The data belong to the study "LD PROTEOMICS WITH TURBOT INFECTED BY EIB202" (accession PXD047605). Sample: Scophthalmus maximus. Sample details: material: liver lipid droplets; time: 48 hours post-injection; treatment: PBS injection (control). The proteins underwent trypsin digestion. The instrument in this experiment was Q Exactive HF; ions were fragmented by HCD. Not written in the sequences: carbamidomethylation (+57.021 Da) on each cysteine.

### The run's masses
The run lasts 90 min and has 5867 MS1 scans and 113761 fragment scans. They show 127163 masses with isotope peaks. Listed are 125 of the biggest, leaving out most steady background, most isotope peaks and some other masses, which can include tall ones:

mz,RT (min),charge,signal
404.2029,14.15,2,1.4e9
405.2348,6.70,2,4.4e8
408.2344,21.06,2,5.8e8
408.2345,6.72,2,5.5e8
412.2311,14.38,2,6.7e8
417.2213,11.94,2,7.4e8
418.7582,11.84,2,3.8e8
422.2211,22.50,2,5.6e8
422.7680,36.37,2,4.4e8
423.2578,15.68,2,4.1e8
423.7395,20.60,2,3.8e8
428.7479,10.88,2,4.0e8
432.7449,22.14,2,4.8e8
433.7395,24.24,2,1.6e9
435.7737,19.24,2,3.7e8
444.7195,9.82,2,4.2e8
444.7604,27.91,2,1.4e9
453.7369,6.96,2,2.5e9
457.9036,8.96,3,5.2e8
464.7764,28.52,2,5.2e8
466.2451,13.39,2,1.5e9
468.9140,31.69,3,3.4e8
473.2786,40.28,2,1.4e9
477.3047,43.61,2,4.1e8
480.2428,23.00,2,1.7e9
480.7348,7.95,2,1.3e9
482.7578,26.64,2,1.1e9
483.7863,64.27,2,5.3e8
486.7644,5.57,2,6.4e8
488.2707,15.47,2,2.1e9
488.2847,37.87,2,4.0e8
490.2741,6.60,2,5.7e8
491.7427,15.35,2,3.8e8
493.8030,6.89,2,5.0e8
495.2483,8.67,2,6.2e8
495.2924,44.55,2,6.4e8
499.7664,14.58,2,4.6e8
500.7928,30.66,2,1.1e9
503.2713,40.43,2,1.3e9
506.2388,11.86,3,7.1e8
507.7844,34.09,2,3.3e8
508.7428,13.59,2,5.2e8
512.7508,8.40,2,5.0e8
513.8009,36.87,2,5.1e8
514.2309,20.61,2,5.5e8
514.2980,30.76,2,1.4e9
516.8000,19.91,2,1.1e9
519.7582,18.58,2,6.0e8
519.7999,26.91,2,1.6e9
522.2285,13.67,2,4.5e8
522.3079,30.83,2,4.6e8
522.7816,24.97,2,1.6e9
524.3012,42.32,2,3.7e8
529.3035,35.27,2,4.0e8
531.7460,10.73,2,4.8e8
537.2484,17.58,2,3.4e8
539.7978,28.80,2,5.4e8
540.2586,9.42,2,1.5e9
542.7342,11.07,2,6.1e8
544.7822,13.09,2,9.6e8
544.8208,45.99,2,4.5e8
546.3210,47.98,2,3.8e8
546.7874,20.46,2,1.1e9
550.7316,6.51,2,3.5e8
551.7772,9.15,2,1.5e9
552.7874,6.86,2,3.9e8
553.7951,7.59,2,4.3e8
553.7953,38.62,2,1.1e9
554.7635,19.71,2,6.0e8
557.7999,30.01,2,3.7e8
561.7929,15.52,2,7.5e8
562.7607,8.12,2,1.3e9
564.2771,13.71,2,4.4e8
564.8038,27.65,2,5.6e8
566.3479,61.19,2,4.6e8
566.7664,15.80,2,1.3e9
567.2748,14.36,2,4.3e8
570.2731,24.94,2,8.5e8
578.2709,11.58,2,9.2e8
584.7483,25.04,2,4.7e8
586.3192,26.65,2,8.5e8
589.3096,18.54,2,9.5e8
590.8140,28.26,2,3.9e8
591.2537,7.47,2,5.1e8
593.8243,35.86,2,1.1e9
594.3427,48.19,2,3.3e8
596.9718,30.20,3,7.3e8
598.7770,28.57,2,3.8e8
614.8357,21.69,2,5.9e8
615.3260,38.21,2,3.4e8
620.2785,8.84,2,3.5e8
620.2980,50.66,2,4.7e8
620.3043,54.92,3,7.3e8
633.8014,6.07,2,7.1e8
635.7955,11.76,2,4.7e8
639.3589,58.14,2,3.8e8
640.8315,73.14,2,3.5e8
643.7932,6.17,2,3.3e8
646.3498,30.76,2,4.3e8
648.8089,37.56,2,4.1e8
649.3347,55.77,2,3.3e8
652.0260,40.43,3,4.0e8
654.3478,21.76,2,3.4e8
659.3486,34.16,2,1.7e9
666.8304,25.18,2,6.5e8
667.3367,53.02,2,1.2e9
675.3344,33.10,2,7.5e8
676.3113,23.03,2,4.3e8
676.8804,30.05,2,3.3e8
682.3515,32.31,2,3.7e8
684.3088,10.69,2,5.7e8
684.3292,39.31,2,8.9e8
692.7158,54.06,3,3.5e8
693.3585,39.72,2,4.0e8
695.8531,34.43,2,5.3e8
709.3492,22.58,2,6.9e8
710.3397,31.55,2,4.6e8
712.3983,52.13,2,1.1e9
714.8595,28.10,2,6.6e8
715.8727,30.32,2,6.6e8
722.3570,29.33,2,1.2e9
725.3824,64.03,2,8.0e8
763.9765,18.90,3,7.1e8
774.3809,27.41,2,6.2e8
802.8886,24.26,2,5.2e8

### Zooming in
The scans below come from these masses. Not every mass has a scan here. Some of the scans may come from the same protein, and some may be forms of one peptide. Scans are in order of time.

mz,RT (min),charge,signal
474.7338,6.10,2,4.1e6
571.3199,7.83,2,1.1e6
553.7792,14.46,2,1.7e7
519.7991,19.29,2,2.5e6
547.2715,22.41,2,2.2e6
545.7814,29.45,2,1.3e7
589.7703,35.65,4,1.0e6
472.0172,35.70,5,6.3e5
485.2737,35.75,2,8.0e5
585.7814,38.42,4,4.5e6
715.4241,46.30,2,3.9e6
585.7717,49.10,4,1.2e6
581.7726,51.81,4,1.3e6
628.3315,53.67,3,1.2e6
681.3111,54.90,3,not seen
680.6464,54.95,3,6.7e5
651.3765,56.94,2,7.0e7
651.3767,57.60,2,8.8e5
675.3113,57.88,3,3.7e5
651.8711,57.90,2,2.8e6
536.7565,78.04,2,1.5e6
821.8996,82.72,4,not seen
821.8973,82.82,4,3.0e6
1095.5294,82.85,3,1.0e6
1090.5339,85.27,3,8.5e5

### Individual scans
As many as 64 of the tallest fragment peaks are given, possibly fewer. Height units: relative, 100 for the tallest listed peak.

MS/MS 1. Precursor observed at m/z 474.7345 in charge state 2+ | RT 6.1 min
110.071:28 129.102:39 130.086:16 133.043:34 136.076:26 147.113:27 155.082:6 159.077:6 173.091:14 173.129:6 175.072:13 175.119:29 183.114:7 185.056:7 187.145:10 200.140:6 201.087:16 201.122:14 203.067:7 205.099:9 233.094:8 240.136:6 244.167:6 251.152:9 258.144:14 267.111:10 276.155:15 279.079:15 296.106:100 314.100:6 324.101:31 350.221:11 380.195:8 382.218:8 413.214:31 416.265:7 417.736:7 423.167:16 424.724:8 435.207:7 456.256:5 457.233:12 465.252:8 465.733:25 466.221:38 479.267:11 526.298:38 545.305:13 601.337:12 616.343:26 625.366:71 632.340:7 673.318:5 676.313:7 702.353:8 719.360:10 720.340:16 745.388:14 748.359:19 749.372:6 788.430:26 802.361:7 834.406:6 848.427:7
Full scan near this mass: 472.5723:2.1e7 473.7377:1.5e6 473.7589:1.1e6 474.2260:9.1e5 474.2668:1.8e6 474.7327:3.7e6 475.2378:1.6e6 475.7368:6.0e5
Marked peaks: 147.113 -> y1 +K | 276.155 -> y2 +E | 413.214 -> y3 +H | 526.298 -> y4 +L | 625.366 -> y5 +V | 788.430 -> y6 +Y | 324.101 -> b2 +CY | 423.167 -> b3 +V | 673.318 -> b5 +LH | 802.361 -> b6 +E | 129.102 -> y1-H2O | 130.086 -> y1-NH3 | 258.144 -> y2-H2O | 133.043 -> a1 | 296.106 -> a2 | 465.733 -> parent-H2O^2 | 466.221 -> parent-NH3^2 | 251.152 -> int(LH) | 267.111 -> int(HE) | 350.221 -> int(VLH) | 380.195 -> int(LHE) | 110.071 -> imm. H | 136.076 -> imm. Y
Suggested sequence: CYVLHEK
Conf.: very strong, 99%
Protein: EF-hand domain-containing protein (s100a10b, A0A8D3E4Z1)

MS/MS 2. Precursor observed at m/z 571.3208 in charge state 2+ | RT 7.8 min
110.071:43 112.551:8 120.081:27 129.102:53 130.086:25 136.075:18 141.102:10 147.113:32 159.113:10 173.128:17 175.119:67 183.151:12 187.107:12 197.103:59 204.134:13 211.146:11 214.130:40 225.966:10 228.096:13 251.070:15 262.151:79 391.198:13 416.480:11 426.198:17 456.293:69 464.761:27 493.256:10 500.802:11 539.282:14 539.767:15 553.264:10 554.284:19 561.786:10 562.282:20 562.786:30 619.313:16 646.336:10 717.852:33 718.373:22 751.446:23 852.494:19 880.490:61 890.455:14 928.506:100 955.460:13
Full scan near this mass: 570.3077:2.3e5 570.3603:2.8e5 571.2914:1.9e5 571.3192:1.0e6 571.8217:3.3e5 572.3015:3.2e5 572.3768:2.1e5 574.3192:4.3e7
Marked peaks: 175.119 -> y1 +R | 262.151 -> y2 +S | 391.198 -> y3 +E | 619.313 -> y5 +VE | 718.373 -> y6 +V | 928.506 -> y8 +PL | 464.761 -> y8^2 | 214.130 -> b2 +GR | 751.446 -> b7 | 880.490 -> b8 +E | 197.103 -> b2-NH3 | 852.494 -> a8 | 183.151 -> int(PL-CO) | 211.146 -> int(PL)
Suggested sequence: GRPLVVEESR
Conf.: very strong, 99%
Protein: RNA-binding protein 14 (F2P81_009015, A0A6A4T5Z7)

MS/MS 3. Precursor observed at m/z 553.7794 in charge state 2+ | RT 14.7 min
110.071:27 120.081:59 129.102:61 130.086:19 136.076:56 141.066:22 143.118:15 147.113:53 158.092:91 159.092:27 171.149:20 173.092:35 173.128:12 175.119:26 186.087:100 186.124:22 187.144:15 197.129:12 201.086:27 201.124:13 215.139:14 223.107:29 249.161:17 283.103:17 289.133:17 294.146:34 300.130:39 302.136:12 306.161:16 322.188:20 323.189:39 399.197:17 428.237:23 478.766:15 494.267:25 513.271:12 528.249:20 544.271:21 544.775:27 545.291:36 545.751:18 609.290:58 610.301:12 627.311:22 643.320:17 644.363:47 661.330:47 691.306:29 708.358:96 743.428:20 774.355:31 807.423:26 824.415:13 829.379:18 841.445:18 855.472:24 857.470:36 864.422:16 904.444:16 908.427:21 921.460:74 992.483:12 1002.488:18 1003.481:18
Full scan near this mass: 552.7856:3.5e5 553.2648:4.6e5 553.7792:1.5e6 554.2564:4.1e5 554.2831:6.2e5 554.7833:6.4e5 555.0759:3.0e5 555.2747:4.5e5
Marked peaks: 147.113 -> y1 +K | 294.146 -> y2 +M(+15.99) | 494.267 -> y4 +SI | 609.290 -> y5 +D | 708.358 -> y6 +V | 807.423 -> y7 +V | 921.460 -> y8 +N | 186.087 -> b2 +NA | 300.130 -> b3 +N | 399.197 -> b4 +V | 129.102 -> y1-H2O | 130.086 -> y1-NH3 | 545.291 -> y5-CH4SO | 644.363 -> y6-CH4SO | 743.428 -> y7-CH4SO | 857.470 -> y8-CH4SO | 904.444 -> y8-NH3 | 283.103 -> b3-NH3 | 158.092 -> a2 | 544.775 -> parent-H2O^2 | 302.136 -> int(VDS)
Suggested sequence: NANVVDSIM(+15.99)K
Conf.: very strong, 99%
Protein: EF-hand domain-containing protein (s100a10b, A0A8D3E4Z1)

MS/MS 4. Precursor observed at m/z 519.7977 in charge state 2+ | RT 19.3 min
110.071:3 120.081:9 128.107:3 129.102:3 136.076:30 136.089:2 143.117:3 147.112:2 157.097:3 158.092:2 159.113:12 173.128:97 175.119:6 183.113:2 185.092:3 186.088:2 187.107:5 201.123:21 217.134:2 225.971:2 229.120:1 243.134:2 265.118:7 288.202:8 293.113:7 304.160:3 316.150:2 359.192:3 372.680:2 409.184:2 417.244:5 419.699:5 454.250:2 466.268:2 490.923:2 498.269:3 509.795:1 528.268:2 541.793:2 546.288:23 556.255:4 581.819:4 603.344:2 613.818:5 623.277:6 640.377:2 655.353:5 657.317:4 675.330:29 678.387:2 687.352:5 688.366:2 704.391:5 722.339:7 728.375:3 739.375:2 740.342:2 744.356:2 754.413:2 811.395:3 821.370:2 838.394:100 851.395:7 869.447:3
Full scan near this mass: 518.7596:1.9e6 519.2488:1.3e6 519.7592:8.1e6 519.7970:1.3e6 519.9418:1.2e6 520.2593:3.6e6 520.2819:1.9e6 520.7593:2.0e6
Marked peaks: no ion series assigned
Suggested sequence: not identified

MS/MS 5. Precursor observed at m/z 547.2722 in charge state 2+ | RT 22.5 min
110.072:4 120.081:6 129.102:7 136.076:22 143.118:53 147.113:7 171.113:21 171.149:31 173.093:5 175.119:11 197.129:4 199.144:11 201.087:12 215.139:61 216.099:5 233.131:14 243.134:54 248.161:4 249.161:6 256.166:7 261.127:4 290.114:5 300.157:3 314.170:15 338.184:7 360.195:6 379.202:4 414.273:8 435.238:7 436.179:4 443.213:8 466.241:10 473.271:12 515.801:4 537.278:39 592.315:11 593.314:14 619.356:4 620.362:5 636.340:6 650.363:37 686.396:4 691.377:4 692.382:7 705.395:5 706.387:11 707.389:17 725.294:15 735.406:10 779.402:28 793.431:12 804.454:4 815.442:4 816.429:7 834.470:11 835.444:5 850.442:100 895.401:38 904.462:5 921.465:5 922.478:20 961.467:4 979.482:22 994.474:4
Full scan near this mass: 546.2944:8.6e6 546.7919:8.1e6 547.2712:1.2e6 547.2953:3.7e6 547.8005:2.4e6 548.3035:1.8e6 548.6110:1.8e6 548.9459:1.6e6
Marked peaks: 147.113 -> y1 +K | 725.294 -> y6 | 895.401 -> y8 +GL | 994.474 -> y9 +V | 199.144 -> b2 +VV | 256.166 -> b3 +G | 129.102 -> y1-H2O | 171.149 -> a2
Suggested sequence: VVGLSMACEK
Conf.: strong, 85%
Protein: EF-hand domain-containing protein (s100a10b, A0A8D3E4Z1)

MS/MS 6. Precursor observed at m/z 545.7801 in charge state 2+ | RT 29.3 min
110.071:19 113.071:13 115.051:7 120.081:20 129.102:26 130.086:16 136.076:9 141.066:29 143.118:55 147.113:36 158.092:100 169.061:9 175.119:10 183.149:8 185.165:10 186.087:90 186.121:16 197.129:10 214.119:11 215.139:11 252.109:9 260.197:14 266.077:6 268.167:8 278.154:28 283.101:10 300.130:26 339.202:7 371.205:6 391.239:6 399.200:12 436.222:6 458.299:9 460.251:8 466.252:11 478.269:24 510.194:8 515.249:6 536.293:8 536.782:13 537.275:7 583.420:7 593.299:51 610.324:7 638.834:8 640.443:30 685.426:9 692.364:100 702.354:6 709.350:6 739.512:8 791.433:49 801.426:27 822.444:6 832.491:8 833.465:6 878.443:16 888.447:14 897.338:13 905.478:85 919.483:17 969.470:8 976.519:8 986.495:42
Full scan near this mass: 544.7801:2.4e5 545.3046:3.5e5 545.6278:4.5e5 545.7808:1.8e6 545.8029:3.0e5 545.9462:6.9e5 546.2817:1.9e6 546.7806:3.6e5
Compared with scan 3, this peptide measures about 16.00 Da lighter. Shared peaks include scan 3's b2, b3, b4 and y1. Moved by the same mass: that scan's y2 to 278.154, y4 to 478.269, y5 to 593.299, y6 to 692.364, y7 to 791.433.
Marked peaks: 147.113 -> y1 +K | 278.154 -> y2 +M | 391.239 -> y3 +I | 478.269 -> y4 +S | 593.299 -> y5 +D | 692.364 -> y6 +V | 791.433 -> y7 +V | 905.478 -> y8 +N | 976.519 -> y9 +A | 186.087 -> b2 +NA | 300.130 -> b3 +N | 399.200 -> b4 +V | 129.102 -> y1-H2O | 130.086 -> y1-NH3 | 888.447 -> y8-NH3 | 169.061 -> b2-NH3 | 283.101 -> b3-NH3 | 158.092 -> a2 | 371.205 -> a4 | 536.782 -> parent-H2O^2 | 214.119 -> int(NV)
Suggested sequence: NANVVDSIMK
Conf.: very strong, 99%
Protein: EF-hand domain-containing protein (s100a10b, A0A8D3E4Z1)

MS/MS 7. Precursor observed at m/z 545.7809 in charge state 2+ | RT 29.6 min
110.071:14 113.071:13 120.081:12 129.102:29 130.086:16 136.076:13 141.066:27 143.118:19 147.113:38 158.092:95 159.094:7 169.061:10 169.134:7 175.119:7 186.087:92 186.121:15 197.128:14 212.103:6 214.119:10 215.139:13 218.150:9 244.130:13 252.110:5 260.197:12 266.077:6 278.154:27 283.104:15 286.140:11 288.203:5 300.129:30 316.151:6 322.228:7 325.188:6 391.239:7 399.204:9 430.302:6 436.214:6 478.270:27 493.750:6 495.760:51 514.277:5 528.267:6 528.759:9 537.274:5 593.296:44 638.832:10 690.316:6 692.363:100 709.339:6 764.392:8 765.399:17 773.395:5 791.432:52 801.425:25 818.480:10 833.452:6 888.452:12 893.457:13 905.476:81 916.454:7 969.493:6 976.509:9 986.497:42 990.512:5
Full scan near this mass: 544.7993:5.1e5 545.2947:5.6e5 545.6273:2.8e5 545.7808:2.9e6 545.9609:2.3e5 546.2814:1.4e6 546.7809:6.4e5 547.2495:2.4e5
Same precursor as scan 6 and at about the same time. Recurring here: that scan's y2, y3, y4, y5, y6, y7, y8 and y9.
Marked peaks: 147.113 -> y1 +K | 278.154 -> y2 +M | 391.239 -> y3 +I | 478.270 -> y4 +S | 593.296 -> y5 +D | 692.363 -> y6 +V | 791.432 -> y7 +V | 905.476 -> y8 +N | 976.509 -> y9 +A | 186.087 -> b2 +NA | 300.129 -> b3 +N | 399.204 -> b4 +V | 129.102 -> y1-H2O | 130.086 -> y1-NH3 | 888.452 -> y8-NH3 | 169.061 -> b2-NH3 | 283.104 -> b3-NH3 | 158.092 -> a2 | 537.274 -> parent-NH3^2 | 214.119 -> int(NV) | 316.151 -> int(DSI) | 159.094 -> a2 13C
Suggested sequence: NANVVDSIMK
Conf.: very strong, 99%
Protein: EF-hand domain-containing protein (s100a10b, A0A8D3E4Z1)

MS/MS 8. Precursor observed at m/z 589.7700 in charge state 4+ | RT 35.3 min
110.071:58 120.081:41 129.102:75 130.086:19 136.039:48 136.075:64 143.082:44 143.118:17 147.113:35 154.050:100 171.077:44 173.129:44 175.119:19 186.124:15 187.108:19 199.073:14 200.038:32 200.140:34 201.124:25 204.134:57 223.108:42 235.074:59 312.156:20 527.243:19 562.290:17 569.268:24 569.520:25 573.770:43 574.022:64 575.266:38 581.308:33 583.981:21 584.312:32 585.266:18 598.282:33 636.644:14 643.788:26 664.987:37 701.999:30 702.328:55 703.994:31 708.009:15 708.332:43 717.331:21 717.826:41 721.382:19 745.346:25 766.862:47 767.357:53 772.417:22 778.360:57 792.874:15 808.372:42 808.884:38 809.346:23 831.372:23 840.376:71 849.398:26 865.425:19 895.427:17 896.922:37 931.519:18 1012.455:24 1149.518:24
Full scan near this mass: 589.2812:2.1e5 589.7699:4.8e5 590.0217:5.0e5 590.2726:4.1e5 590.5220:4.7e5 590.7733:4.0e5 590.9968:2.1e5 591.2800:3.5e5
Marked peaks: 147.113 -> y1 +K | 204.134 -> y2 +G | 562.290 -> y5 +DKD | 778.360 -> y7 +SE | 849.398 -> y8 +A | 1012.455 -> y9 +Y | 1149.518 -> y10 +H | 575.266 -> y10^2 | 643.788 -> y11^2 +H | 717.331 -> y12^2 +F | 766.862 -> y13^2 +V | 840.376 -> y14^2 +M(+15.99) | 896.922 -> y15^2 +I | 598.282 -> y15^3 | 664.987 -> y17^3 +SL | 708.009 -> y18^3 +E | 235.074 -> b2 +SM(+15.99) | 129.102 -> y1-H2O | 130.086 -> y1-NH3 | 186.124 -> y2-H2O | 187.108 -> y2-NH3 | 831.372 -> y8-H2O | 708.332 -> y12-H2O^2 | 171.077 -> b2-CH4SO | 745.346 -> b12-H2O^2 | 573.770 -> parent-CH4SO^4 | 585.266 -> parent-H2O^4 | 173.129 -> int(SL-CO) | 201.124 -> int(SL) | 110.071 -> imm. H | 120.081 -> imm. F | 136.075 -> imm. Y | 574.022 -> parent-CH4SO^4 13C
Suggested sequence: SM(+15.99)ESLIM(+15.99)VFHHYASEDKDGK
Conf.: very strong, 99%
Protein: EF-hand domain-containing protein (s100a10b, A0A8D3E4Z1)

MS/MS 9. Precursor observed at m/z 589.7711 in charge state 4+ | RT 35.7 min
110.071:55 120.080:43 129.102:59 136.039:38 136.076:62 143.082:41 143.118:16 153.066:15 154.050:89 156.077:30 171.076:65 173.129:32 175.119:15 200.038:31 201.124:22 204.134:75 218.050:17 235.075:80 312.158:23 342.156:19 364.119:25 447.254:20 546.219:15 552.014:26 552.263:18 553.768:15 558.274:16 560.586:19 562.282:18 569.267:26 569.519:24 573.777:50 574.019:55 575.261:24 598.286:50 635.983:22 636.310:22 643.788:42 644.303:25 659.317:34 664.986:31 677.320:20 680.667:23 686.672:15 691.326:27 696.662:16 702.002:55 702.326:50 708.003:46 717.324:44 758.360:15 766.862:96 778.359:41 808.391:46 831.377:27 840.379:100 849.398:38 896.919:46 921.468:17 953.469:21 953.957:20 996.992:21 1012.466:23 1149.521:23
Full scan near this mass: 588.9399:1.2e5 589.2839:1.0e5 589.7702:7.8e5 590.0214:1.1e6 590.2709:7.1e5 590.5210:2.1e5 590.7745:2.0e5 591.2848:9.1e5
The same precursor as scan 8 and at about the same time. The peaks in common include scan 8's y11^2, y12^2, y13^2, y14^2, y15^2, y15^3, y17^3 and y18^3.
Marked peaks: 204.134 -> y2 +GK | 447.254 -> y4 +KD | 562.282 -> y5 +D | 691.326 -> y6 +E | 778.359 -> y7 +S | 849.398 -> y8 +A | 1012.466 -> y9 +Y | 1149.521 -> y10 +H | 575.261 -> y10^2 | 643.788 -> y11^2 +H | 717.324 -> y12^2 +F | 766.862 -> y13^2 +V | 840.379 -> y14^2 +M(+15.99) | 560.586 -> y14^3 | 896.919 -> y15^2 +I | 598.286 -> y15^3 | 953.469 -> y16^2 +L | 635.983 -> y16^3 | 996.992 -> y17^2 +S | 664.986 -> y17^3 | 708.003 -> y18^3 +E | 235.075 -> b2 +SM(+15.99) | 364.119 -> b3 +E | 677.320 -> b6 +SLI | 129.102 -> y1-H2O | 831.377 -> y8-H2O | 758.360 -> y13-NH3^2 | 921.468 -> y16-CH4SO^2 | 171.076 -> b2-CH4SO | 546.219 -> b5-H2O | 659.317 -> b6-H2O | 173.129 -> int(SL-CO) | 201.124 -> int(SL) | 110.071 -> imm. H | 120.080 -> imm. F | 136.076 -> imm. Y
Suggested sequence: SM(+15.99)ESLIM(+15.99)VFHHYASEDKDGK
Conf.: very strong, 99%
Protein: EF-hand domain-containing protein (s100a10b, A0A8D3E4Z1)

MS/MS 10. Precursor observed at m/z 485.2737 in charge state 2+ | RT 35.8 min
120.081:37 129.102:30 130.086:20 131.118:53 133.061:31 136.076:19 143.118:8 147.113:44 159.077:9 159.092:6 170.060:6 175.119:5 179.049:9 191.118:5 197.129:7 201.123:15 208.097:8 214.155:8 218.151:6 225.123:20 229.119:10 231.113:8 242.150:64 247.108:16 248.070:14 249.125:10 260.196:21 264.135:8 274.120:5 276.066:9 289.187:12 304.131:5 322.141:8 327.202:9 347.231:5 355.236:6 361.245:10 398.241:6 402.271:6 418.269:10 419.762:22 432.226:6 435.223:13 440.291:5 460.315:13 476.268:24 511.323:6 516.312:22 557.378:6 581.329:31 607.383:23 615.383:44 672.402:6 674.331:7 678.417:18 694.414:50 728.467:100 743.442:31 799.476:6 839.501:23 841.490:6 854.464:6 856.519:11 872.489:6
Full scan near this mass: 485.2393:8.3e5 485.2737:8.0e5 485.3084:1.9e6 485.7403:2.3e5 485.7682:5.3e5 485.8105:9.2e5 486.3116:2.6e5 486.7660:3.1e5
Marked peaks: 147.113 -> y1 +K | 260.196 -> y2 +L | 361.245 -> y3 +T | 460.315 -> y4 +V | 607.383 -> y5 +F | 678.417 -> y6 +A | 841.490 -> y7 +Y | 129.102 -> y1-H2O | 130.086 -> y1-NH3 | 274.120 -> b2-H2O | 264.135 -> a2 | 476.268 -> parent-H2O^2 | 120.081 -> imm. F | 136.076 -> imm. Y
Suggested sequence: QYAFVTLK
Conf.: very strong, 99%
Protein: RNA-binding protein 14 (F2P81_009015, A0A6A4T5Z7)
Further peaks fit a co-eluting peptide: LQIVNLAAK (2+, m/z 485.31): 218.151 -> y2 | 242.150 -> b2 | 289.187 -> y3 | 355.236 -> b3 | 402.271 -> y4 | 516.312 -> y5 | 615.383 -> y6 | 728.467 -> y7

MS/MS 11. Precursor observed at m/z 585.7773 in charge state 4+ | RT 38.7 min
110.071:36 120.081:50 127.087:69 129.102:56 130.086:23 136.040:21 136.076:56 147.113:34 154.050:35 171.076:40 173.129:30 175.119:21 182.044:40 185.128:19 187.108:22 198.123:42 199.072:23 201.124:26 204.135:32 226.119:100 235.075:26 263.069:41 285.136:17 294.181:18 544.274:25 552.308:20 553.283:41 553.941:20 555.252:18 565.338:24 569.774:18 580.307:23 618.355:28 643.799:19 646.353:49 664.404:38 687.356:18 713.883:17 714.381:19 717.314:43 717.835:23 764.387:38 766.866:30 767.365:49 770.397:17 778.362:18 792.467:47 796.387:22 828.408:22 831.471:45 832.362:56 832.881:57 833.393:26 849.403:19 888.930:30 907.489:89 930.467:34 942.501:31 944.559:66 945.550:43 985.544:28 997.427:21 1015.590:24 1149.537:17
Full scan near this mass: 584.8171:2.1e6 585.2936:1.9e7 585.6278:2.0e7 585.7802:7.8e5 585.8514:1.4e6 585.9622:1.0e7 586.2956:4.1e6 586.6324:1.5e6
Relative to scan 8, the neutral mass is about 15.97 Da lighter. Recurring here: scan 8's b2, y1, y2, y7, y8, y10, y11^2 and y13^2. Shifted by that mass, divided by the ion's charge: that scan's y15^2 to 888.930.
Marked peaks: 147.113 -> y1 +K | 204.135 -> y2 +G | 778.362 -> y7 | 849.403 -> y8 +A | 1149.537 -> y10 +HY | 643.799 -> y11^2 +H | 717.314 -> y12^2 +F | 766.866 -> y13^2 +V | 555.252 -> y14^3 +M | 888.930 -> y15^2 +I | 235.075 -> b2 +SM(+15.99) | 129.102 -> y1-H2O | 130.086 -> y1-NH3 | 187.108 -> y2-NH3 | 544.274 -> y5-H2O | 832.362 -> y8-NH3 | 171.076 -> b2-CH4SO | 569.774 -> parent-CH4SO^4 | 110.071 -> imm. H | 120.081 -> imm. F | 136.076 -> imm. Y | 767.365 -> y13^2 13C
Suggested sequence: SM(+15.99)ESLIMVFHHYASEDKDGK
Conf.: strong, 90%
Protein: EF-hand domain-containing protein (s100a10b, A0A8D3E4Z1)
Further peaks fit a co-eluting peptide: DM(+15.99)DGAVTGLFK (2+, m/z 585.28): 263.069 -> b2 | 294.181 -> y2 | 565.338 -> y5 | 664.404 -> y6 | 792.467 -> y8 | 907.489 -> y9

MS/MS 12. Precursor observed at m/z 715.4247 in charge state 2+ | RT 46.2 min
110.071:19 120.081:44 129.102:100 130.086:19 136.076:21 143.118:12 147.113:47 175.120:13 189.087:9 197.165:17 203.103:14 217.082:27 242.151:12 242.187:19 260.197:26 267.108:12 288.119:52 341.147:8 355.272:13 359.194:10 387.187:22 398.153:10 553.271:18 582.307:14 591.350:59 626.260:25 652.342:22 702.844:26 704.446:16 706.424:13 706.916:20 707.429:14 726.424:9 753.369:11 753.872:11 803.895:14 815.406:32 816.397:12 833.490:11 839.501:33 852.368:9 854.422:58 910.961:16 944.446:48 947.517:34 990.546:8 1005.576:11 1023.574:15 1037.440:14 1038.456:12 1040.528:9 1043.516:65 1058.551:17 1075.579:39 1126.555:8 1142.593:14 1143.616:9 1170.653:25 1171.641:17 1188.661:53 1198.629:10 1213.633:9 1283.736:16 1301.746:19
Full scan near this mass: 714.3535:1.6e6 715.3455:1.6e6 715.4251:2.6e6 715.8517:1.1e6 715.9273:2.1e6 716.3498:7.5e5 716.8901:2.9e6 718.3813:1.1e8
Marked peaks: 147.113 -> y1 +K | 260.197 -> y2 +L | 591.350 -> y5 +PSF | 947.517 -> y8 +NEL | 1075.579 -> y9 +Q | 1188.661 -> y10 +I | 1301.746 -> y11 +L | 242.187 -> b2 +KL | 355.272 -> b3 +I | 726.424 -> b6 +QNE | 839.501 -> b7 +L | 1023.574 -> b9 +PS | 1170.653 -> b10 +F | 1283.736 -> b11 +L | 129.102 -> y1-H2O | 130.086 -> y1-NH3 | 1058.551 -> y9-NH3 | 1171.641 -> y10-NH3 | 1005.576 -> b9-H2O | 706.424 -> parent-H2O^2 | 706.916 -> parent-NH3^2 | 242.151 -> int(IQ) | 120.081 -> imm. F
Suggested sequence: KLIQNELPSFLK
Conf.: very strong, 99%
Protein: EF-hand domain-containing protein (s100a10b, A0A8D3E4Z1)
Further peaks fit a co-eluting peptide: SEAVVEYVFSGSR (2+, m/z 715.35): 175.120 -> y1 | 217.082 -> b2 | 288.119 -> b3 | 387.187 -> b4 | 553.271 -> y5 | 652.342 -> y6 | 815.406 -> y7 | 944.446 -> y8 | 1043.516 -> y9

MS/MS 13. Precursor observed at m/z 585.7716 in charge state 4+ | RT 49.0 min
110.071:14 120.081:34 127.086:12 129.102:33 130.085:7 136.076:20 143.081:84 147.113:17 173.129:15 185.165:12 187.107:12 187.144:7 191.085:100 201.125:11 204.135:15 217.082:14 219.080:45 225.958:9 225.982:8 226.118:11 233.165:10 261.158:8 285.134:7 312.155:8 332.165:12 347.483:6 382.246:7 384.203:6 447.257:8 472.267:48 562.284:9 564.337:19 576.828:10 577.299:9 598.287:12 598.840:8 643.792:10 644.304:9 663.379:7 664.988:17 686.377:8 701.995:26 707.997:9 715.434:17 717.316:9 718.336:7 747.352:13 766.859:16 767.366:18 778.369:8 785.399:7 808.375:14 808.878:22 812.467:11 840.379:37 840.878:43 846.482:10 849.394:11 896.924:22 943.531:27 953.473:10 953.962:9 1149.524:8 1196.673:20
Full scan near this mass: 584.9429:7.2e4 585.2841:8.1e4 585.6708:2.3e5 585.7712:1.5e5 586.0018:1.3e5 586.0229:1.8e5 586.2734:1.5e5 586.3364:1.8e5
The same precursor as scan 11, but 10 min later. A modification may sit on another residue here, which would move the fragments between the two sites. Recurring here: scan 11's y1, y2, y7, y8, y10, y11^2, y12^2 and y13^2.
Marked peaks: 147.113 -> y1 +K | 204.135 -> y2 +G | 447.257 -> y4 +KD | 562.284 -> y5 +D | 778.369 -> y7 +SE | 849.394 -> y8 +A | 1149.524 -> y10 +HY | 643.792 -> y11^2 +H | 717.316 -> y12^2 +F | 766.859 -> y13^2 +V | 840.379 -> y14^2 +M(+15.99) | 896.924 -> y15^2 +I | 598.287 -> y15^3 | 953.473 -> y16^2 +L | 664.988 -> y17^3 +S | 707.997 -> y18^3 +E | 219.080 -> b2 +SM | 129.102 -> y1-H2O | 130.085 -> y1-NH3 | 187.107 -> y2-NH3 | 808.375 -> y14-CH4SO^2 | 191.085 -> a2 | 173.129 -> int(SL-CO) | 201.125 -> int(SL) | 217.082 -> int(ES) | 285.134 -> int(FH) | 384.203 -> int(VFH) | 110.071 -> imm. H | 120.081 -> imm. F | 136.076 -> imm. Y | 767.366 -> y13^2 13C | 808.878 -> y14-CH4SO^2 13C | 840.878 -> y14^2 13C
Suggested sequence: SMESLIM(+15.99)VFHHYASEDKDGK
Conf.: very strong, 99%
Protein: EF-hand domain-containing protein (s100a10b, A0A8D3E4Z1)
Further peaks fit a co-eluting peptide: M(+15.99)AIVKPGVPMEIVLNK (3+, m/z 585.67): 261.158 -> y2 | 332.165 -> b3 | 715.434 -> y6 | 812.467 -> b8 | 846.482 -> y7 | 943.531 -> y8 | 1196.673 -> y11

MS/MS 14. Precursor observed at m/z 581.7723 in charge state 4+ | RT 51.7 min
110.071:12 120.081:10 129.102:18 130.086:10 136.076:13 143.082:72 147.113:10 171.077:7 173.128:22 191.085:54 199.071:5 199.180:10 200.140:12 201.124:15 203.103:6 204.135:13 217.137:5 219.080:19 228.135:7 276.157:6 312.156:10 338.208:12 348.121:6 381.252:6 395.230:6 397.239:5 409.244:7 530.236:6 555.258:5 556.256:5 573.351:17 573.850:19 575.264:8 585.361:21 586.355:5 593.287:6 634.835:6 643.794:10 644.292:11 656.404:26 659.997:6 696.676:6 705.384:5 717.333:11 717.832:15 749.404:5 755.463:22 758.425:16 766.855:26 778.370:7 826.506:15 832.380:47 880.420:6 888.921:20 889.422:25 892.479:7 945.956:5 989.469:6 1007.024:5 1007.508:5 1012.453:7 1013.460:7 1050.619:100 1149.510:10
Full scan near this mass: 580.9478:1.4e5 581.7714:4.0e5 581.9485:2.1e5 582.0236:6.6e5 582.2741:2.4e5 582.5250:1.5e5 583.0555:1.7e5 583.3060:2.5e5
Compared with scan 13, the neutral mass is about 16.00 Da lighter. Recurring here: scan 13's b2, y1, y2, y7, y10, y11^2, y12^2 and y13^2. Shifted by that mass, divided by the ion's charge: that scan's y14^2 to 832.380, y15^2 to 888.921.
Marked peaks: 147.113 -> y1 +K | 204.135 -> y2 +G | 778.370 -> y7 | 1012.453 -> y9 +YA | 1149.510 -> y10 +H | 575.264 -> y10^2 | 643.794 -> y11^2 +H | 717.333 -> y12^2 +F | 766.855 -> y13^2 +V | 832.380 -> y14^2 +M | 555.258 -> y14^3 | 888.921 -> y15^2 +I | 219.080 -> b2 +SM | 348.121 -> b3 +E | 129.102 -> y1-H2O | 130.086 -> y1-NH3 | 880.420 -> y15-NH3^2 | 530.236 -> b5-H2O | 191.085 -> a2 | 110.071 -> imm. H | 120.081 -> imm. F | 136.076 -> imm. Y | 644.292 -> y11^2 13C | 717.832 -> y12^2 13C | 889.422 -> y15^2 13C | 1013.460 -> y9 13C
Suggested sequence: SMESLIMVFHHYASEDKDGK
Conf.: very strong, 99%
Protein: EF-hand domain-containing protein (s100a10b, A0A8D3E4Z1)

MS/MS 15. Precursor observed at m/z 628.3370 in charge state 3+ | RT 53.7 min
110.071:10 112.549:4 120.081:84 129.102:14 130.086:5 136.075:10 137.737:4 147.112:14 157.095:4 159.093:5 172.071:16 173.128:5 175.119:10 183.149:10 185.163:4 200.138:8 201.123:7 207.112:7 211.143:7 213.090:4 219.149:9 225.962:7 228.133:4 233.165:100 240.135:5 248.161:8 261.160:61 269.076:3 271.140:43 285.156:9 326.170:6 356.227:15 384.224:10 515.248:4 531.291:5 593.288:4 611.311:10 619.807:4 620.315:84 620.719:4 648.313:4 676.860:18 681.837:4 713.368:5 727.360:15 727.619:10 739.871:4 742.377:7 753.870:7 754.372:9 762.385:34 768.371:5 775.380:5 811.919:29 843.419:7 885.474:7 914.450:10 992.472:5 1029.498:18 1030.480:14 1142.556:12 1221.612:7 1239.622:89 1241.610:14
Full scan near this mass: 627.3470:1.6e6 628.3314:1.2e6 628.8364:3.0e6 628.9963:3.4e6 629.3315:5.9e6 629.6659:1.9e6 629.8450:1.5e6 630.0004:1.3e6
Marked peaks: 147.112 -> y1 +K | 248.161 -> y2 +T | 742.377 -> y6 | 843.419 -> y7 +T | 914.450 -> y8 +A | 1029.498 -> y9 +D | 515.248 -> y9^2 | 1142.556 -> y10 +L | 1239.622 -> y11 +P | 620.315 -> y11^2 | 676.860 -> y12^2 +L | 762.385 -> y14^2 +GN | 811.919 -> y15^2 +V | 885.474 -> y16^2 +F | 261.160 -> b2 +LF | 531.291 -> b5 +VGN | 129.102 -> y1-H2O | 130.086 -> y1-NH3 | 1221.612 -> y11-H2O | 611.311 -> y11-H2O^2 | 753.870 -> y14-NH3^2 | 233.165 -> a2 | 172.071 -> int(GN) | 183.149 -> int(LP-CO) | 200.138 -> int(NL-CO) | 211.143 -> int(LP) | 228.133 -> int(NL) | 271.140 -> int(VGN) | 285.156 -> int(GNL) | 326.170 -> int(PLD) | 384.224 -> int(VGNL) | 110.071 -> imm. H | 120.081 -> imm. F | 754.372 -> y14-NH3^2 13C
Suggested sequence: LFVGNLPLDATHDELTK
Conf.: very strong, 99%
Protein: RNA-binding protein 14 (F2P81_009015, A0A6A4T5Z7)

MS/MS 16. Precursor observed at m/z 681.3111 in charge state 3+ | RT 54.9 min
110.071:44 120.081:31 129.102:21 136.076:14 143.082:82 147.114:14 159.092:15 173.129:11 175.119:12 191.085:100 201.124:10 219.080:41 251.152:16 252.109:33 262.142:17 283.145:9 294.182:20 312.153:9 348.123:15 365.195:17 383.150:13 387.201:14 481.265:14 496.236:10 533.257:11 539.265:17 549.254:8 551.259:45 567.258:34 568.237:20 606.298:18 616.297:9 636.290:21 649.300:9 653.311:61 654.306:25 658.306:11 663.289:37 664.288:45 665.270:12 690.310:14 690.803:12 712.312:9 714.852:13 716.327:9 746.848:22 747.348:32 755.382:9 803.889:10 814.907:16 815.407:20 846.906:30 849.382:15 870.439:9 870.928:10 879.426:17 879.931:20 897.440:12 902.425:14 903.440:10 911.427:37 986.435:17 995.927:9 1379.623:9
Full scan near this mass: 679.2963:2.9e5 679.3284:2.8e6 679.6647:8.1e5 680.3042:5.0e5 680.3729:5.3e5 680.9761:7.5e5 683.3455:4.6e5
Marked peaks: 147.114 -> y1 +K | 262.142 -> y2 +D | 549.254 -> y5 +ASE | 712.312 -> y6 +Y | 849.382 -> y7 +H | 986.435 -> y8 +H | 567.258 -> y9^2 +F | 1379.623 -> y11 +M(+15.99)V | 690.310 -> y11^2 | 746.848 -> y12^2 +I | 846.906 -> y14^2 +SL | 911.427 -> y15^2 +E | 219.080 -> b2 +SM | 348.123 -> b3 +E | 129.102 -> y1-H2O | 658.306 -> y11-CH4SO^2 | 714.852 -> y12-CH4SO^2 | 814.907 -> y14-CH4SO^2 | 879.426 -> y15-CH4SO^2 | 902.425 -> y15-H2O^2 | 191.085 -> a2 | 110.071 -> imm. H | 120.081 -> imm. F | 136.076 -> imm. Y | 747.348 -> y12^2 13C | 815.407 -> y14-CH4SO^2 13C | 879.931 -> y15-CH4SO^2 13C
Suggested sequence: SMESLIM(+15.99)VFHHYASEDK with an M+2 precursor
Conf.: very strong, 99%
Protein: EF-hand domain-containing protein (s100a10b, A0A8D3E4Z1)

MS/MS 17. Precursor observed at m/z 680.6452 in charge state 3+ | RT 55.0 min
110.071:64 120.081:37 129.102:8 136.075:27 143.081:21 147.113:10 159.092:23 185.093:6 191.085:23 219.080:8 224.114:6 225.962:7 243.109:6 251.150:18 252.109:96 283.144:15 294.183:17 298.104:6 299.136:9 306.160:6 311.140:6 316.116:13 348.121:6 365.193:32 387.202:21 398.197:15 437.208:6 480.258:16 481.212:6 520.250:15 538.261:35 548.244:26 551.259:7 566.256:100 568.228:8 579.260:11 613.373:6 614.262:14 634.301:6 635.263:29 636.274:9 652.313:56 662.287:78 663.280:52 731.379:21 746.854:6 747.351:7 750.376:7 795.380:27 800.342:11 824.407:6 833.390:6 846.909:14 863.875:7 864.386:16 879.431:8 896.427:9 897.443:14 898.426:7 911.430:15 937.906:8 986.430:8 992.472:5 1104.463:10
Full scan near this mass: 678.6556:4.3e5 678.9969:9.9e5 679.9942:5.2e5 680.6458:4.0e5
Relative to scan 13, this peptide measures about 300.14 Da lighter. Shared peaks include scan 13's b2 and y1. Moved by the same mass, divided by the ion's charge: that scan's y15^2 to 746.854 (y12^2 here).
Marked peaks: 147.113 -> y1 +K | 986.430 -> y8 | 746.854 -> y12^2 | 846.909 -> y14^2 +SL | 911.430 -> y15^2 +E | 219.080 -> b2 +SM | 348.121 -> b3 +E | 548.244 -> b5 +SL | 129.102 -> y1-H2O | 879.431 -> y15-CH4SO^2 | 191.085 -> a2 | 110.071 -> imm. H | 120.081 -> imm. F | 136.075 -> imm. Y | 747.351 -> y12^2 13C
Suggested sequence: SMESLIM(+15.99)VFHHYASEDK
Conf.: strong, 90%
Protein: EF-hand domain-containing protein (s100a10b, A0A8D3E4Z1)

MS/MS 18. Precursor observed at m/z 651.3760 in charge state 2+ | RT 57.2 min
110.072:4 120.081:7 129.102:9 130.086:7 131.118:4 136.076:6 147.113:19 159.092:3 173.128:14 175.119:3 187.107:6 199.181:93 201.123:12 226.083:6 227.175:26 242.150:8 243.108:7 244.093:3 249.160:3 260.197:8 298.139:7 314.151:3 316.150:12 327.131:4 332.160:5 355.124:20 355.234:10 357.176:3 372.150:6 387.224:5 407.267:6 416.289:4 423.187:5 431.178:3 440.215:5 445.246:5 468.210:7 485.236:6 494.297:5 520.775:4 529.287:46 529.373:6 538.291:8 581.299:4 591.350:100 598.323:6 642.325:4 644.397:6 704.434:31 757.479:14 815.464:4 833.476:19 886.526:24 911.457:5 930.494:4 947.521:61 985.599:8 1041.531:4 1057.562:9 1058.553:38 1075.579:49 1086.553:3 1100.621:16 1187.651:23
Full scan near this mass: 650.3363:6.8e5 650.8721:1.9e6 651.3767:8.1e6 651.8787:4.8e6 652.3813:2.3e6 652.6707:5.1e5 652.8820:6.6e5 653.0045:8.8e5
Against scan 12, this peptide measures about 128.10 Da lighter. The peaks in common include that scan's y1, y2, y5, y8 and y9. Shifted by that mass: scan 12's b3 to 227.175 (b2 here), b6 to 598.323 (b5 here).
Marked peaks: 147.113 -> y1 +K | 260.197 -> y2 +L | 407.267 -> y3 +F | 494.297 -> y4 +S | 591.350 -> y5 +P | 704.434 -> y6 +L | 833.476 -> y7 +E | 947.521 -> y8 +N | 1075.579 -> y9 +Q | 538.291 -> y9^2 | 227.175 -> b2 +LI | 355.234 -> b3 +Q | 598.323 -> b5 +NE | 129.102 -> y1-H2O | 130.086 -> y1-NH3 | 815.464 -> y7-H2O | 930.494 -> y8-NH3 | 1057.562 -> y9-H2O | 1058.553 -> y9-NH3 | 529.287 -> y9-H2O^2 | 199.181 -> a2 | 226.083 -> int(NE-H2O) | 242.150 -> int(IQ) | 243.108 -> int(QN) | 244.093 -> int(NE) | 314.151 -> int(PSF-H2O) | 332.160 -> int(PSF) | 357.176 -> int(NEL) | 372.150 -> int(QNE) | 445.246 -> int(LPSF) | 485.236 -> int(IQNE) | 120.081 -> imm. F
Suggested sequence: LIQNELPSFLK
Conf.: very strong, 99%
Protein: EF-hand domain-containing protein (s100a10b, A0A8D3E4Z1)
Further peaks fit a co-eluting peptide: ISDVELDLGLVK (2+, m/z 650.87): 201.123 -> b2 | 316.150 -> b3 | 416.289 -> y4 | 529.373 -> y5 | 644.397 -> y6 | 757.479 -> y7 | 886.526 -> y8 | 985.599 -> y9 | 1100.621 -> y10 | 1187.651 -> y11

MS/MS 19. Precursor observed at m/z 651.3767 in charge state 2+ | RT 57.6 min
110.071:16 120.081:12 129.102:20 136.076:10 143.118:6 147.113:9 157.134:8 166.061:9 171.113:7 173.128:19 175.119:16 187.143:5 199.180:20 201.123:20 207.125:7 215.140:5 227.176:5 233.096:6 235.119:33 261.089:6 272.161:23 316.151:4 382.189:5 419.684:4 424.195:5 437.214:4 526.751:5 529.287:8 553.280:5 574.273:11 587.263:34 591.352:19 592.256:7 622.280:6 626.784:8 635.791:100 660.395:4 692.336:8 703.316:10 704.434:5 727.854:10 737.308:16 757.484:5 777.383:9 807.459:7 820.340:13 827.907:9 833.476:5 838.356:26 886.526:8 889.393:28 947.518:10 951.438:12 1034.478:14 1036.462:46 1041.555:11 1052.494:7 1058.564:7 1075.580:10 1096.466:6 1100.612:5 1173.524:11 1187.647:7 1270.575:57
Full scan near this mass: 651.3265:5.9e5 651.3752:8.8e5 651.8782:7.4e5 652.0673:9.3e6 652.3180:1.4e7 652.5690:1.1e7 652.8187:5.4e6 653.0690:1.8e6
The same precursor as scan 18 and at about the same time. The peaks in common include that scan's b2, y1, y5, y6, y7, y8 and y9.
Marked peaks: 147.113 -> y1 +K | 591.352 -> y5 | 704.434 -> y6 +L | 833.476 -> y7 +E | 947.518 -> y8 +N | 1075.580 -> y9 +Q | 227.176 -> b2 +LI | 129.102 -> y1-H2O | 529.287 -> y9-H2O^2 | 199.180 -> a2 | 120.081 -> imm. F
Suggested sequence: LIQNELPSFLK
Conf.: strong, 90%
Protein: EF-hand domain-containing protein (s100a10b, A0A8D3E4Z1)
Further peaks fit a co-eluting peptide: KYSNEDTLTVAIPHFWEHFDR (4+, m/z 652.07): 175.119 -> y1 | 437.214 -> y3 | 574.273 -> y4 | 622.280 -> b5 | 703.316 -> y5 | 737.308 -> b6 | 838.356 -> b7 | 889.393 -> y6 | 951.438 -> b8 | 1036.462 -> y7 | 1052.494 -> b9 | 1173.524 -> y8 | 1270.575 -> y9

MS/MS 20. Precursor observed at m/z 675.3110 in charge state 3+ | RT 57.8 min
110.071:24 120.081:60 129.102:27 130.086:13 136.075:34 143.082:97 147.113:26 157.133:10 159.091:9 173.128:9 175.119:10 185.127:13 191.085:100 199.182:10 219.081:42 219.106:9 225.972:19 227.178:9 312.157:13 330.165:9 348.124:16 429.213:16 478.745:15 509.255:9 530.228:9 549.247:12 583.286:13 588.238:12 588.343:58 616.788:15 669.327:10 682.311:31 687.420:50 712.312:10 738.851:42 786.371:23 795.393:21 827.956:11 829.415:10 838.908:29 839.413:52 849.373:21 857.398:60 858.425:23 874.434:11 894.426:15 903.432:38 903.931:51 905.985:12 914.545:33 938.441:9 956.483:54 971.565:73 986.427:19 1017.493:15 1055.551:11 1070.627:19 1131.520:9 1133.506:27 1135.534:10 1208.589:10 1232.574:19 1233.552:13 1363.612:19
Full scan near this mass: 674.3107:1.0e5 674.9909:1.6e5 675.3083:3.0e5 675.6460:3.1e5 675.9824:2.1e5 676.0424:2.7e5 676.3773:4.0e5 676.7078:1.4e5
Compared with scan 17, the neutral mass is about 16.00 Da lighter. Shared peaks include scan 17's b2, b3, y1 and y8. Moved by the same mass, divided by the ion's charge: that scan's y12^2 to 738.851, y14^2 to 838.908, y15^2 to 903.432.
Marked peaks: 147.113 -> y1 +K | 549.247 -> y5 | 712.312 -> y6 +Y | 849.373 -> y7 +H | 986.427 -> y8 +H | 1133.506 -> y9 +F | 1232.574 -> y10 +V | 616.788 -> y10^2 | 1363.612 -> y11 +M | 682.311 -> y11^2 | 738.851 -> y12^2 +I | 795.393 -> y13^2 +L | 838.908 -> y14^2 +S | 903.432 -> y15^2 +E | 219.081 -> b2 +SM | 348.124 -> b3 +E | 129.102 -> y1-H2O | 130.086 -> y1-NH3 | 894.426 -> y15-H2O^2 | 530.228 -> b5-H2O | 191.085 -> a2 | 199.182 -> int(LI-CO) | 227.178 -> int(LI) | 312.157 -> int(ESL-H2O) | 330.165 -> int(ESL) | 110.071 -> imm. H | 120.081 -> imm. F | 136.075 -> imm. Y | 839.413 -> y14^2 13C | 903.931 -> y15^2 13C
Suggested sequence: SMESLIMVFHHYASEDK
Conf.: very strong, 99%
Protein: EF-hand domain-containing protein (s100a10b, A0A8D3E4Z1)

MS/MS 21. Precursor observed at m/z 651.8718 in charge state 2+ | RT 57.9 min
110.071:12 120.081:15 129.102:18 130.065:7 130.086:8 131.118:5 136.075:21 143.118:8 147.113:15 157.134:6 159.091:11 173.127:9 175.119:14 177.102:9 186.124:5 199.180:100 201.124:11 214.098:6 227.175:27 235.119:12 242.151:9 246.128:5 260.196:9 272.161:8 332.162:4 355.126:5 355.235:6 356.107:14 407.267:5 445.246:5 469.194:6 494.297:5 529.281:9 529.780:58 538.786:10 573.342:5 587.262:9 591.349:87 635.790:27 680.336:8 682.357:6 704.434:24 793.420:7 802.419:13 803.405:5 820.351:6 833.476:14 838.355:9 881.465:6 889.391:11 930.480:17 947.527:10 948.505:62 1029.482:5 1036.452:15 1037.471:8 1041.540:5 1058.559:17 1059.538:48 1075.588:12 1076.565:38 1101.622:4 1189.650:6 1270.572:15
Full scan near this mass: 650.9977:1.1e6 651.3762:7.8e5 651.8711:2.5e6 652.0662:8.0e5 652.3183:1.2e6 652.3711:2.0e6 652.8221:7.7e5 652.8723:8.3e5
Compared with scan 19, this peptide measures about 0.99 Da heavier. The peaks in common include scan 19's b2, y1, y5, y6 and y7. Moved by the same mass: scan 19's y8 to 948.505, y9 to 1076.565.
Marked peaks: 147.113 -> y1 +K | 260.196 -> y2 +L | 407.267 -> y3 +F | 494.297 -> y4 +S | 591.349 -> y5 +P | 704.434 -> y6 +L | 833.476 -> y7 +E | 948.505 -> y8 +N(+0.98) | 1076.565 -> y9 +Q | 538.786 -> y9^2 | 1189.650 -> y10 +I | 227.175 -> b2 +LI | 355.235 -> b3 +Q | 129.102 -> y1-H2O | 130.086 -> y1-NH3 | 573.342 -> y5-H2O | 930.480 -> y8-H2O | 1058.559 -> y9-H2O | 1059.538 -> y9-NH3 | 529.780 -> y9-H2O^2 | 199.180 -> a2 | 242.151 -> int(IQ) | 332.162 -> int(PSF) | 445.246 -> int(LPSF) | 120.081 -> imm. F
Suggested sequence: LIQN(+0.98)ELPSFLK
Conf.: very strong, 99%
Protein: EF-hand domain-containing protein (s100a10b, A0A8D3E4Z1)

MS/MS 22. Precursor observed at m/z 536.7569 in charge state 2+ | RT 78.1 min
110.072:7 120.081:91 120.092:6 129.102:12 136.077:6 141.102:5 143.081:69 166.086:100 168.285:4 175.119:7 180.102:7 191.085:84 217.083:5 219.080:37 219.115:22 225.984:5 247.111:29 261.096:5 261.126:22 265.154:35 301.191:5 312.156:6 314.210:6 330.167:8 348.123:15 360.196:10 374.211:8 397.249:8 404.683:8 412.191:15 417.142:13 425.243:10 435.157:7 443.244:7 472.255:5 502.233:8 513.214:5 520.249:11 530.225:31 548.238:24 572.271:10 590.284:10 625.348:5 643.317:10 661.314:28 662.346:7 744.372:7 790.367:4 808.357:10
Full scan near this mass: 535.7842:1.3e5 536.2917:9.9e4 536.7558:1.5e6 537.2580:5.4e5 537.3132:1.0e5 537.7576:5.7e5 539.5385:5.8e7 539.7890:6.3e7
Relative to scan 17, the neutral mass is about 967.41 Da lighter. Shared peaks include that scan's b2, b3 and b5.
Marked peaks: 166.086 -> y1 +F | 265.154 -> y2 +V | 412.191 -> y3 +M(+15.99) | 219.080 -> b2 +SM | 348.123 -> b3 +E | 435.157 -> b4 +S | 548.238 -> b5 +L | 808.357 -> b7 +IM(+15.99) | 417.142 -> b4-H2O | 530.225 -> b5-H2O | 643.317 -> b6-H2O | 191.085 -> a2 | 217.083 -> int(ES) | 219.115 -> int(M(+15.99)V-CO) | 247.111 -> int(M(+15.99)V) | 261.126 -> int(IM(+15.99)) | 312.156 -> int(ESL-H2O) | 314.210 -> int(SLI) | 330.167 -> int(ESL) | 360.196 -> int(IM(+15.99)V) | 374.211 -> int(LIM(+15.99)) | 120.081 -> imm. F
Suggested sequence: SMESLIM(+15.99)VF
Conf.: very strong, 99%
Protein: EF-hand domain-containing protein (s100a10b, A0A8D3E4Z1)

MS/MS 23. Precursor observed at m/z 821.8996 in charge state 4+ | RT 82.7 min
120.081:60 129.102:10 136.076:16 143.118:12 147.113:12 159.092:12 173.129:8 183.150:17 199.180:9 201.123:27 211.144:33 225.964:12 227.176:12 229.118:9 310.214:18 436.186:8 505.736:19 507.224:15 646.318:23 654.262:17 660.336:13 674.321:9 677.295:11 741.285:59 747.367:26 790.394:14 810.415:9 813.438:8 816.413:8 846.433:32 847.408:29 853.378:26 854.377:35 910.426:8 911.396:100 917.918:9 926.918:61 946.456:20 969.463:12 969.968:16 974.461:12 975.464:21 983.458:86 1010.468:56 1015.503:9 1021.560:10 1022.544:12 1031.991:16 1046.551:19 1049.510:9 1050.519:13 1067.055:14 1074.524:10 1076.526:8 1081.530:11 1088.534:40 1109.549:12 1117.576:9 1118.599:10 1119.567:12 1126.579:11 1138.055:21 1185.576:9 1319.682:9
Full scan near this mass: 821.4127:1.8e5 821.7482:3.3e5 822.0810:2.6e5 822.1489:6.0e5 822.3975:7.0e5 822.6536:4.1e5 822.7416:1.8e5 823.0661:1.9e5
Marked peaks: 147.113 -> y1 +K | 436.186 -> y3 +CE | 507.224 -> y4 +A | 654.262 -> y5 +M(+15.99) | 741.285 -> y6 +S | 854.377 -> y7 +L | 911.396 -> y8 +G | 1010.468 -> y9 +V | 505.736 -> y9^2 | 1109.549 -> y10 +V | 1319.682 -> y12 +PL | 660.336 -> y12^2 | 1050.519 -> y18^2 | 229.118 -> b2 +DL | 1185.576 -> b10 | 853.378 -> b14^2 | 926.918 -> b15^2 +F | 983.458 -> b16^2 +I | 1031.991 -> b17^2 +P | 1088.534 -> b18^2 +L | 1138.055 -> b19^2 +V | 129.102 -> y1-H2O | 677.295 -> y6-CH4SO | 846.433 -> y15-NH3^2 | 917.918 -> b15-H2O^2 | 974.461 -> b16-H2O^2 | 201.123 -> a2 | 183.150 -> int(IP-CO) | 211.144 -> int(IP) | 310.214 -> int(PLV) | 120.081 -> imm. F
Suggested sequence: DLDQNKDDKLDFEEFIPLVVGLSM(+15.99)ACEK
Conf.: very strong, 99%
Protein: EF-hand domain-containing protein (s100a10b, A0A8D3E4Z1)

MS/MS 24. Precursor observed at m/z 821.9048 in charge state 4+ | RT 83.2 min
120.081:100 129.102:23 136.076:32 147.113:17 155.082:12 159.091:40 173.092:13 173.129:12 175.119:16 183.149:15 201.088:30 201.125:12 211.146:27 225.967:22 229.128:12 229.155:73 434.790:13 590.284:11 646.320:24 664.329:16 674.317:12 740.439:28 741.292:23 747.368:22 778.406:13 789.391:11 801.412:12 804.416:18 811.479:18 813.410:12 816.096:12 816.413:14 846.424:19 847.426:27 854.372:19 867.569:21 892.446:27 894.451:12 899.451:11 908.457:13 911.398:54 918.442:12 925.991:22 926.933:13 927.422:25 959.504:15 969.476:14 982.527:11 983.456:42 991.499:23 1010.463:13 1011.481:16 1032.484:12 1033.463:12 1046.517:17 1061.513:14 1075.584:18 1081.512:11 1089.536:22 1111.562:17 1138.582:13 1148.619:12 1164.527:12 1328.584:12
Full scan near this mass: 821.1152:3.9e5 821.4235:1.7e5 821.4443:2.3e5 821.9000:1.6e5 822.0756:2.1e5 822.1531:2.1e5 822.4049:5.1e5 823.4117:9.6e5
Same precursor as scan 23 and at about the same time. Shared peaks include scan 23's b15^2, b16^2, y1, y6, y7, y8 and y9.
Marked peaks: 147.113 -> y1 +K | 741.292 -> y6 | 854.372 -> y7 +L | 911.398 -> y8 +G | 1010.463 -> y9 +V | 926.933 -> b15^2 | 983.456 -> b16^2 +I | 129.102 -> y1-H2O | 846.424 -> y15-NH3^2 | 201.125 -> a2 | 120.081 -> imm. F
Suggested sequence: DLDQNKDDKLDFEEFIPLVVGLSM(+15.99)ACEK
Conf.: strong, 90%
Protein: EF-hand domain-containing protein (s100a10b, A0A8D3E4Z1)

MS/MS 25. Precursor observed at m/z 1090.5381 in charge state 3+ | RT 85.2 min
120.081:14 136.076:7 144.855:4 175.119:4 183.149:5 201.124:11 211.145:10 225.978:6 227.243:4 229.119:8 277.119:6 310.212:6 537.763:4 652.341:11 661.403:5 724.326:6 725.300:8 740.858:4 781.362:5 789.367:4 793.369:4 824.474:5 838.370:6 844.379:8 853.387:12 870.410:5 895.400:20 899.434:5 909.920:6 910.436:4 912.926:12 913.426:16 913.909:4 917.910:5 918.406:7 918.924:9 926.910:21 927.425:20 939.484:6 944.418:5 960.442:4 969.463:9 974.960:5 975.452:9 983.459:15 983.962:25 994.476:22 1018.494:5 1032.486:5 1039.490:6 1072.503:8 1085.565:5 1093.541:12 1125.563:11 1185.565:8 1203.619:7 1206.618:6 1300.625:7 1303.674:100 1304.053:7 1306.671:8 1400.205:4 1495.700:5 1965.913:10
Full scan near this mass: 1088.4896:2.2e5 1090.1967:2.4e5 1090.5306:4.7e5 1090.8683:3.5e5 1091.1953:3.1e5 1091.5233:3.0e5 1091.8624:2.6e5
Marked peaks: 725.300 -> y6 | 838.370 -> y7 +L | 895.400 -> y8 +G | 994.476 -> y9 +V | 1093.541 -> y10 +V | 1206.618 -> y11 +L | 1303.674 -> y12 +P | 652.341 -> y12^2 | 229.119 -> b2 +DL | 1072.503 -> b9 | 1185.565 -> b10 +L | 1300.625 -> b11 +D | 724.326 -> b12^2 +F | 853.387 -> b14^2 +EE | 926.910 -> b15^2 +F | 1965.913 -> b16 +I | 983.459 -> b16^2 | 844.379 -> b14-H2O^2 | 917.910 -> b15-H2O^2 | 918.406 -> b15-NH3^2 | 974.960 -> b16-NH3^2 | 201.124 -> a2 | 183.149 -> int(IP-CO) | 211.145 -> int(IP) | 277.119 -> int(FE) | 310.212 -> int(PLV) | 120.081 -> imm. F | 983.962 -> b16^2 13C
Suggested sequence: DLDQNKDDKLDFEEFIPLVVGLSMACEK with an M+1 precursor
Conf.: very strong, 99%
Protein: EF-hand domain-containing protein (s100a10b, A0A8D3E4Z1)

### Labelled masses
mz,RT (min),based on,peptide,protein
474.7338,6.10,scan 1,CYVLHEK,s100a10b
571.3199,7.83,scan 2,GRPLVVEESR,RNA-binding protein 14 (A0A6A4T5Z7)
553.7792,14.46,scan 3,NANVVDSIM(+15.99)K,s100a10b
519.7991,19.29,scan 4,unlabelled,-
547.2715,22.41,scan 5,VVGLSMACEK,s100a10b
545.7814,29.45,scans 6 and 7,NANVVDSIMK,s100a10b
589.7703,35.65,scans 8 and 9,SM(+15.99)ESLIM(+15.99)VFHHYASEDKDGK,s100a10b
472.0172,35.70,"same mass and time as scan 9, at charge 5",SM(+15.99)ESLIM(+15.99)VFHHYASEDKDGK,s100a10b
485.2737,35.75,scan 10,QYAFVTLK,RNA-binding protein 14 (A0A6A4T5Z7)
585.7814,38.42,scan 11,SM(+15.99)ESLIMVFHHYASEDKDGK,s100a10b
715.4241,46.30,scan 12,KLIQNELPSFLK,s100a10b
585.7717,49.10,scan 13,SMESLIM(+15.99)VFHHYASEDKDGK,s100a10b
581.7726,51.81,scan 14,SMESLIMVFHHYASEDKDGK,s100a10b
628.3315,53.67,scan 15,LFVGNLPLDATHDELTK,RNA-binding protein 14 (A0A6A4T5Z7)
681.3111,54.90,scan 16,SMESLIM(+15.99)VFHHYASEDK with an M+2 precursor,s100a10b
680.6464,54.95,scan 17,SMESLIM(+15.99)VFHHYASEDK,s100a10b
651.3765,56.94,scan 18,LIQNELPSFLK,s100a10b
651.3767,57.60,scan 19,LIQNELPSFLK,s100a10b
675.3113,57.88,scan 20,SMESLIMVFHHYASEDK,s100a10b
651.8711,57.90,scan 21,LIQN(+0.98)ELPSFLK,s100a10b
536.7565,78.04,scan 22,SMESLIM(+15.99)VF,s100a10b
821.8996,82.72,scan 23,DLDQNKDDKLDFEEFIPLVVGLSM(+15.99)ACEK,s100a10b
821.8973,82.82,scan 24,DLDQNKDDKLDFEEFIPLVVGLSM(+15.99)ACEK,s100a10b
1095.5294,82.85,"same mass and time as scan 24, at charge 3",DLDQNKDDKLDFEEFIPLVVGLSM(+15.99)ACEK,s100a10b
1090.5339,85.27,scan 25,DLDQNKDDKLDFEEFIPLVVGLSMACEK with an M+1 precursor,s100a10b

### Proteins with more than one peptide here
- Scans 1, 3, 5, 6, 7, 8, 9, 11, 12, 13, 14, 16, 17, 18, 19, 20, 21, 22, 23, 24 and 25: 9 peptides of EF-hand domain-containing protein (s100a10b, A0A8D3E4Z1). These scans cover residues 980-999, 1008-1019 and 1023-1067 of its 1071 residues.
- Scans 2, 10 and 15: 3 peptides of RNA-binding protein 14 (F2P81_009015, A0A6A4T5Z7). These scans cover residues 34-50, 66-73 and 92-101 of its 570 residues.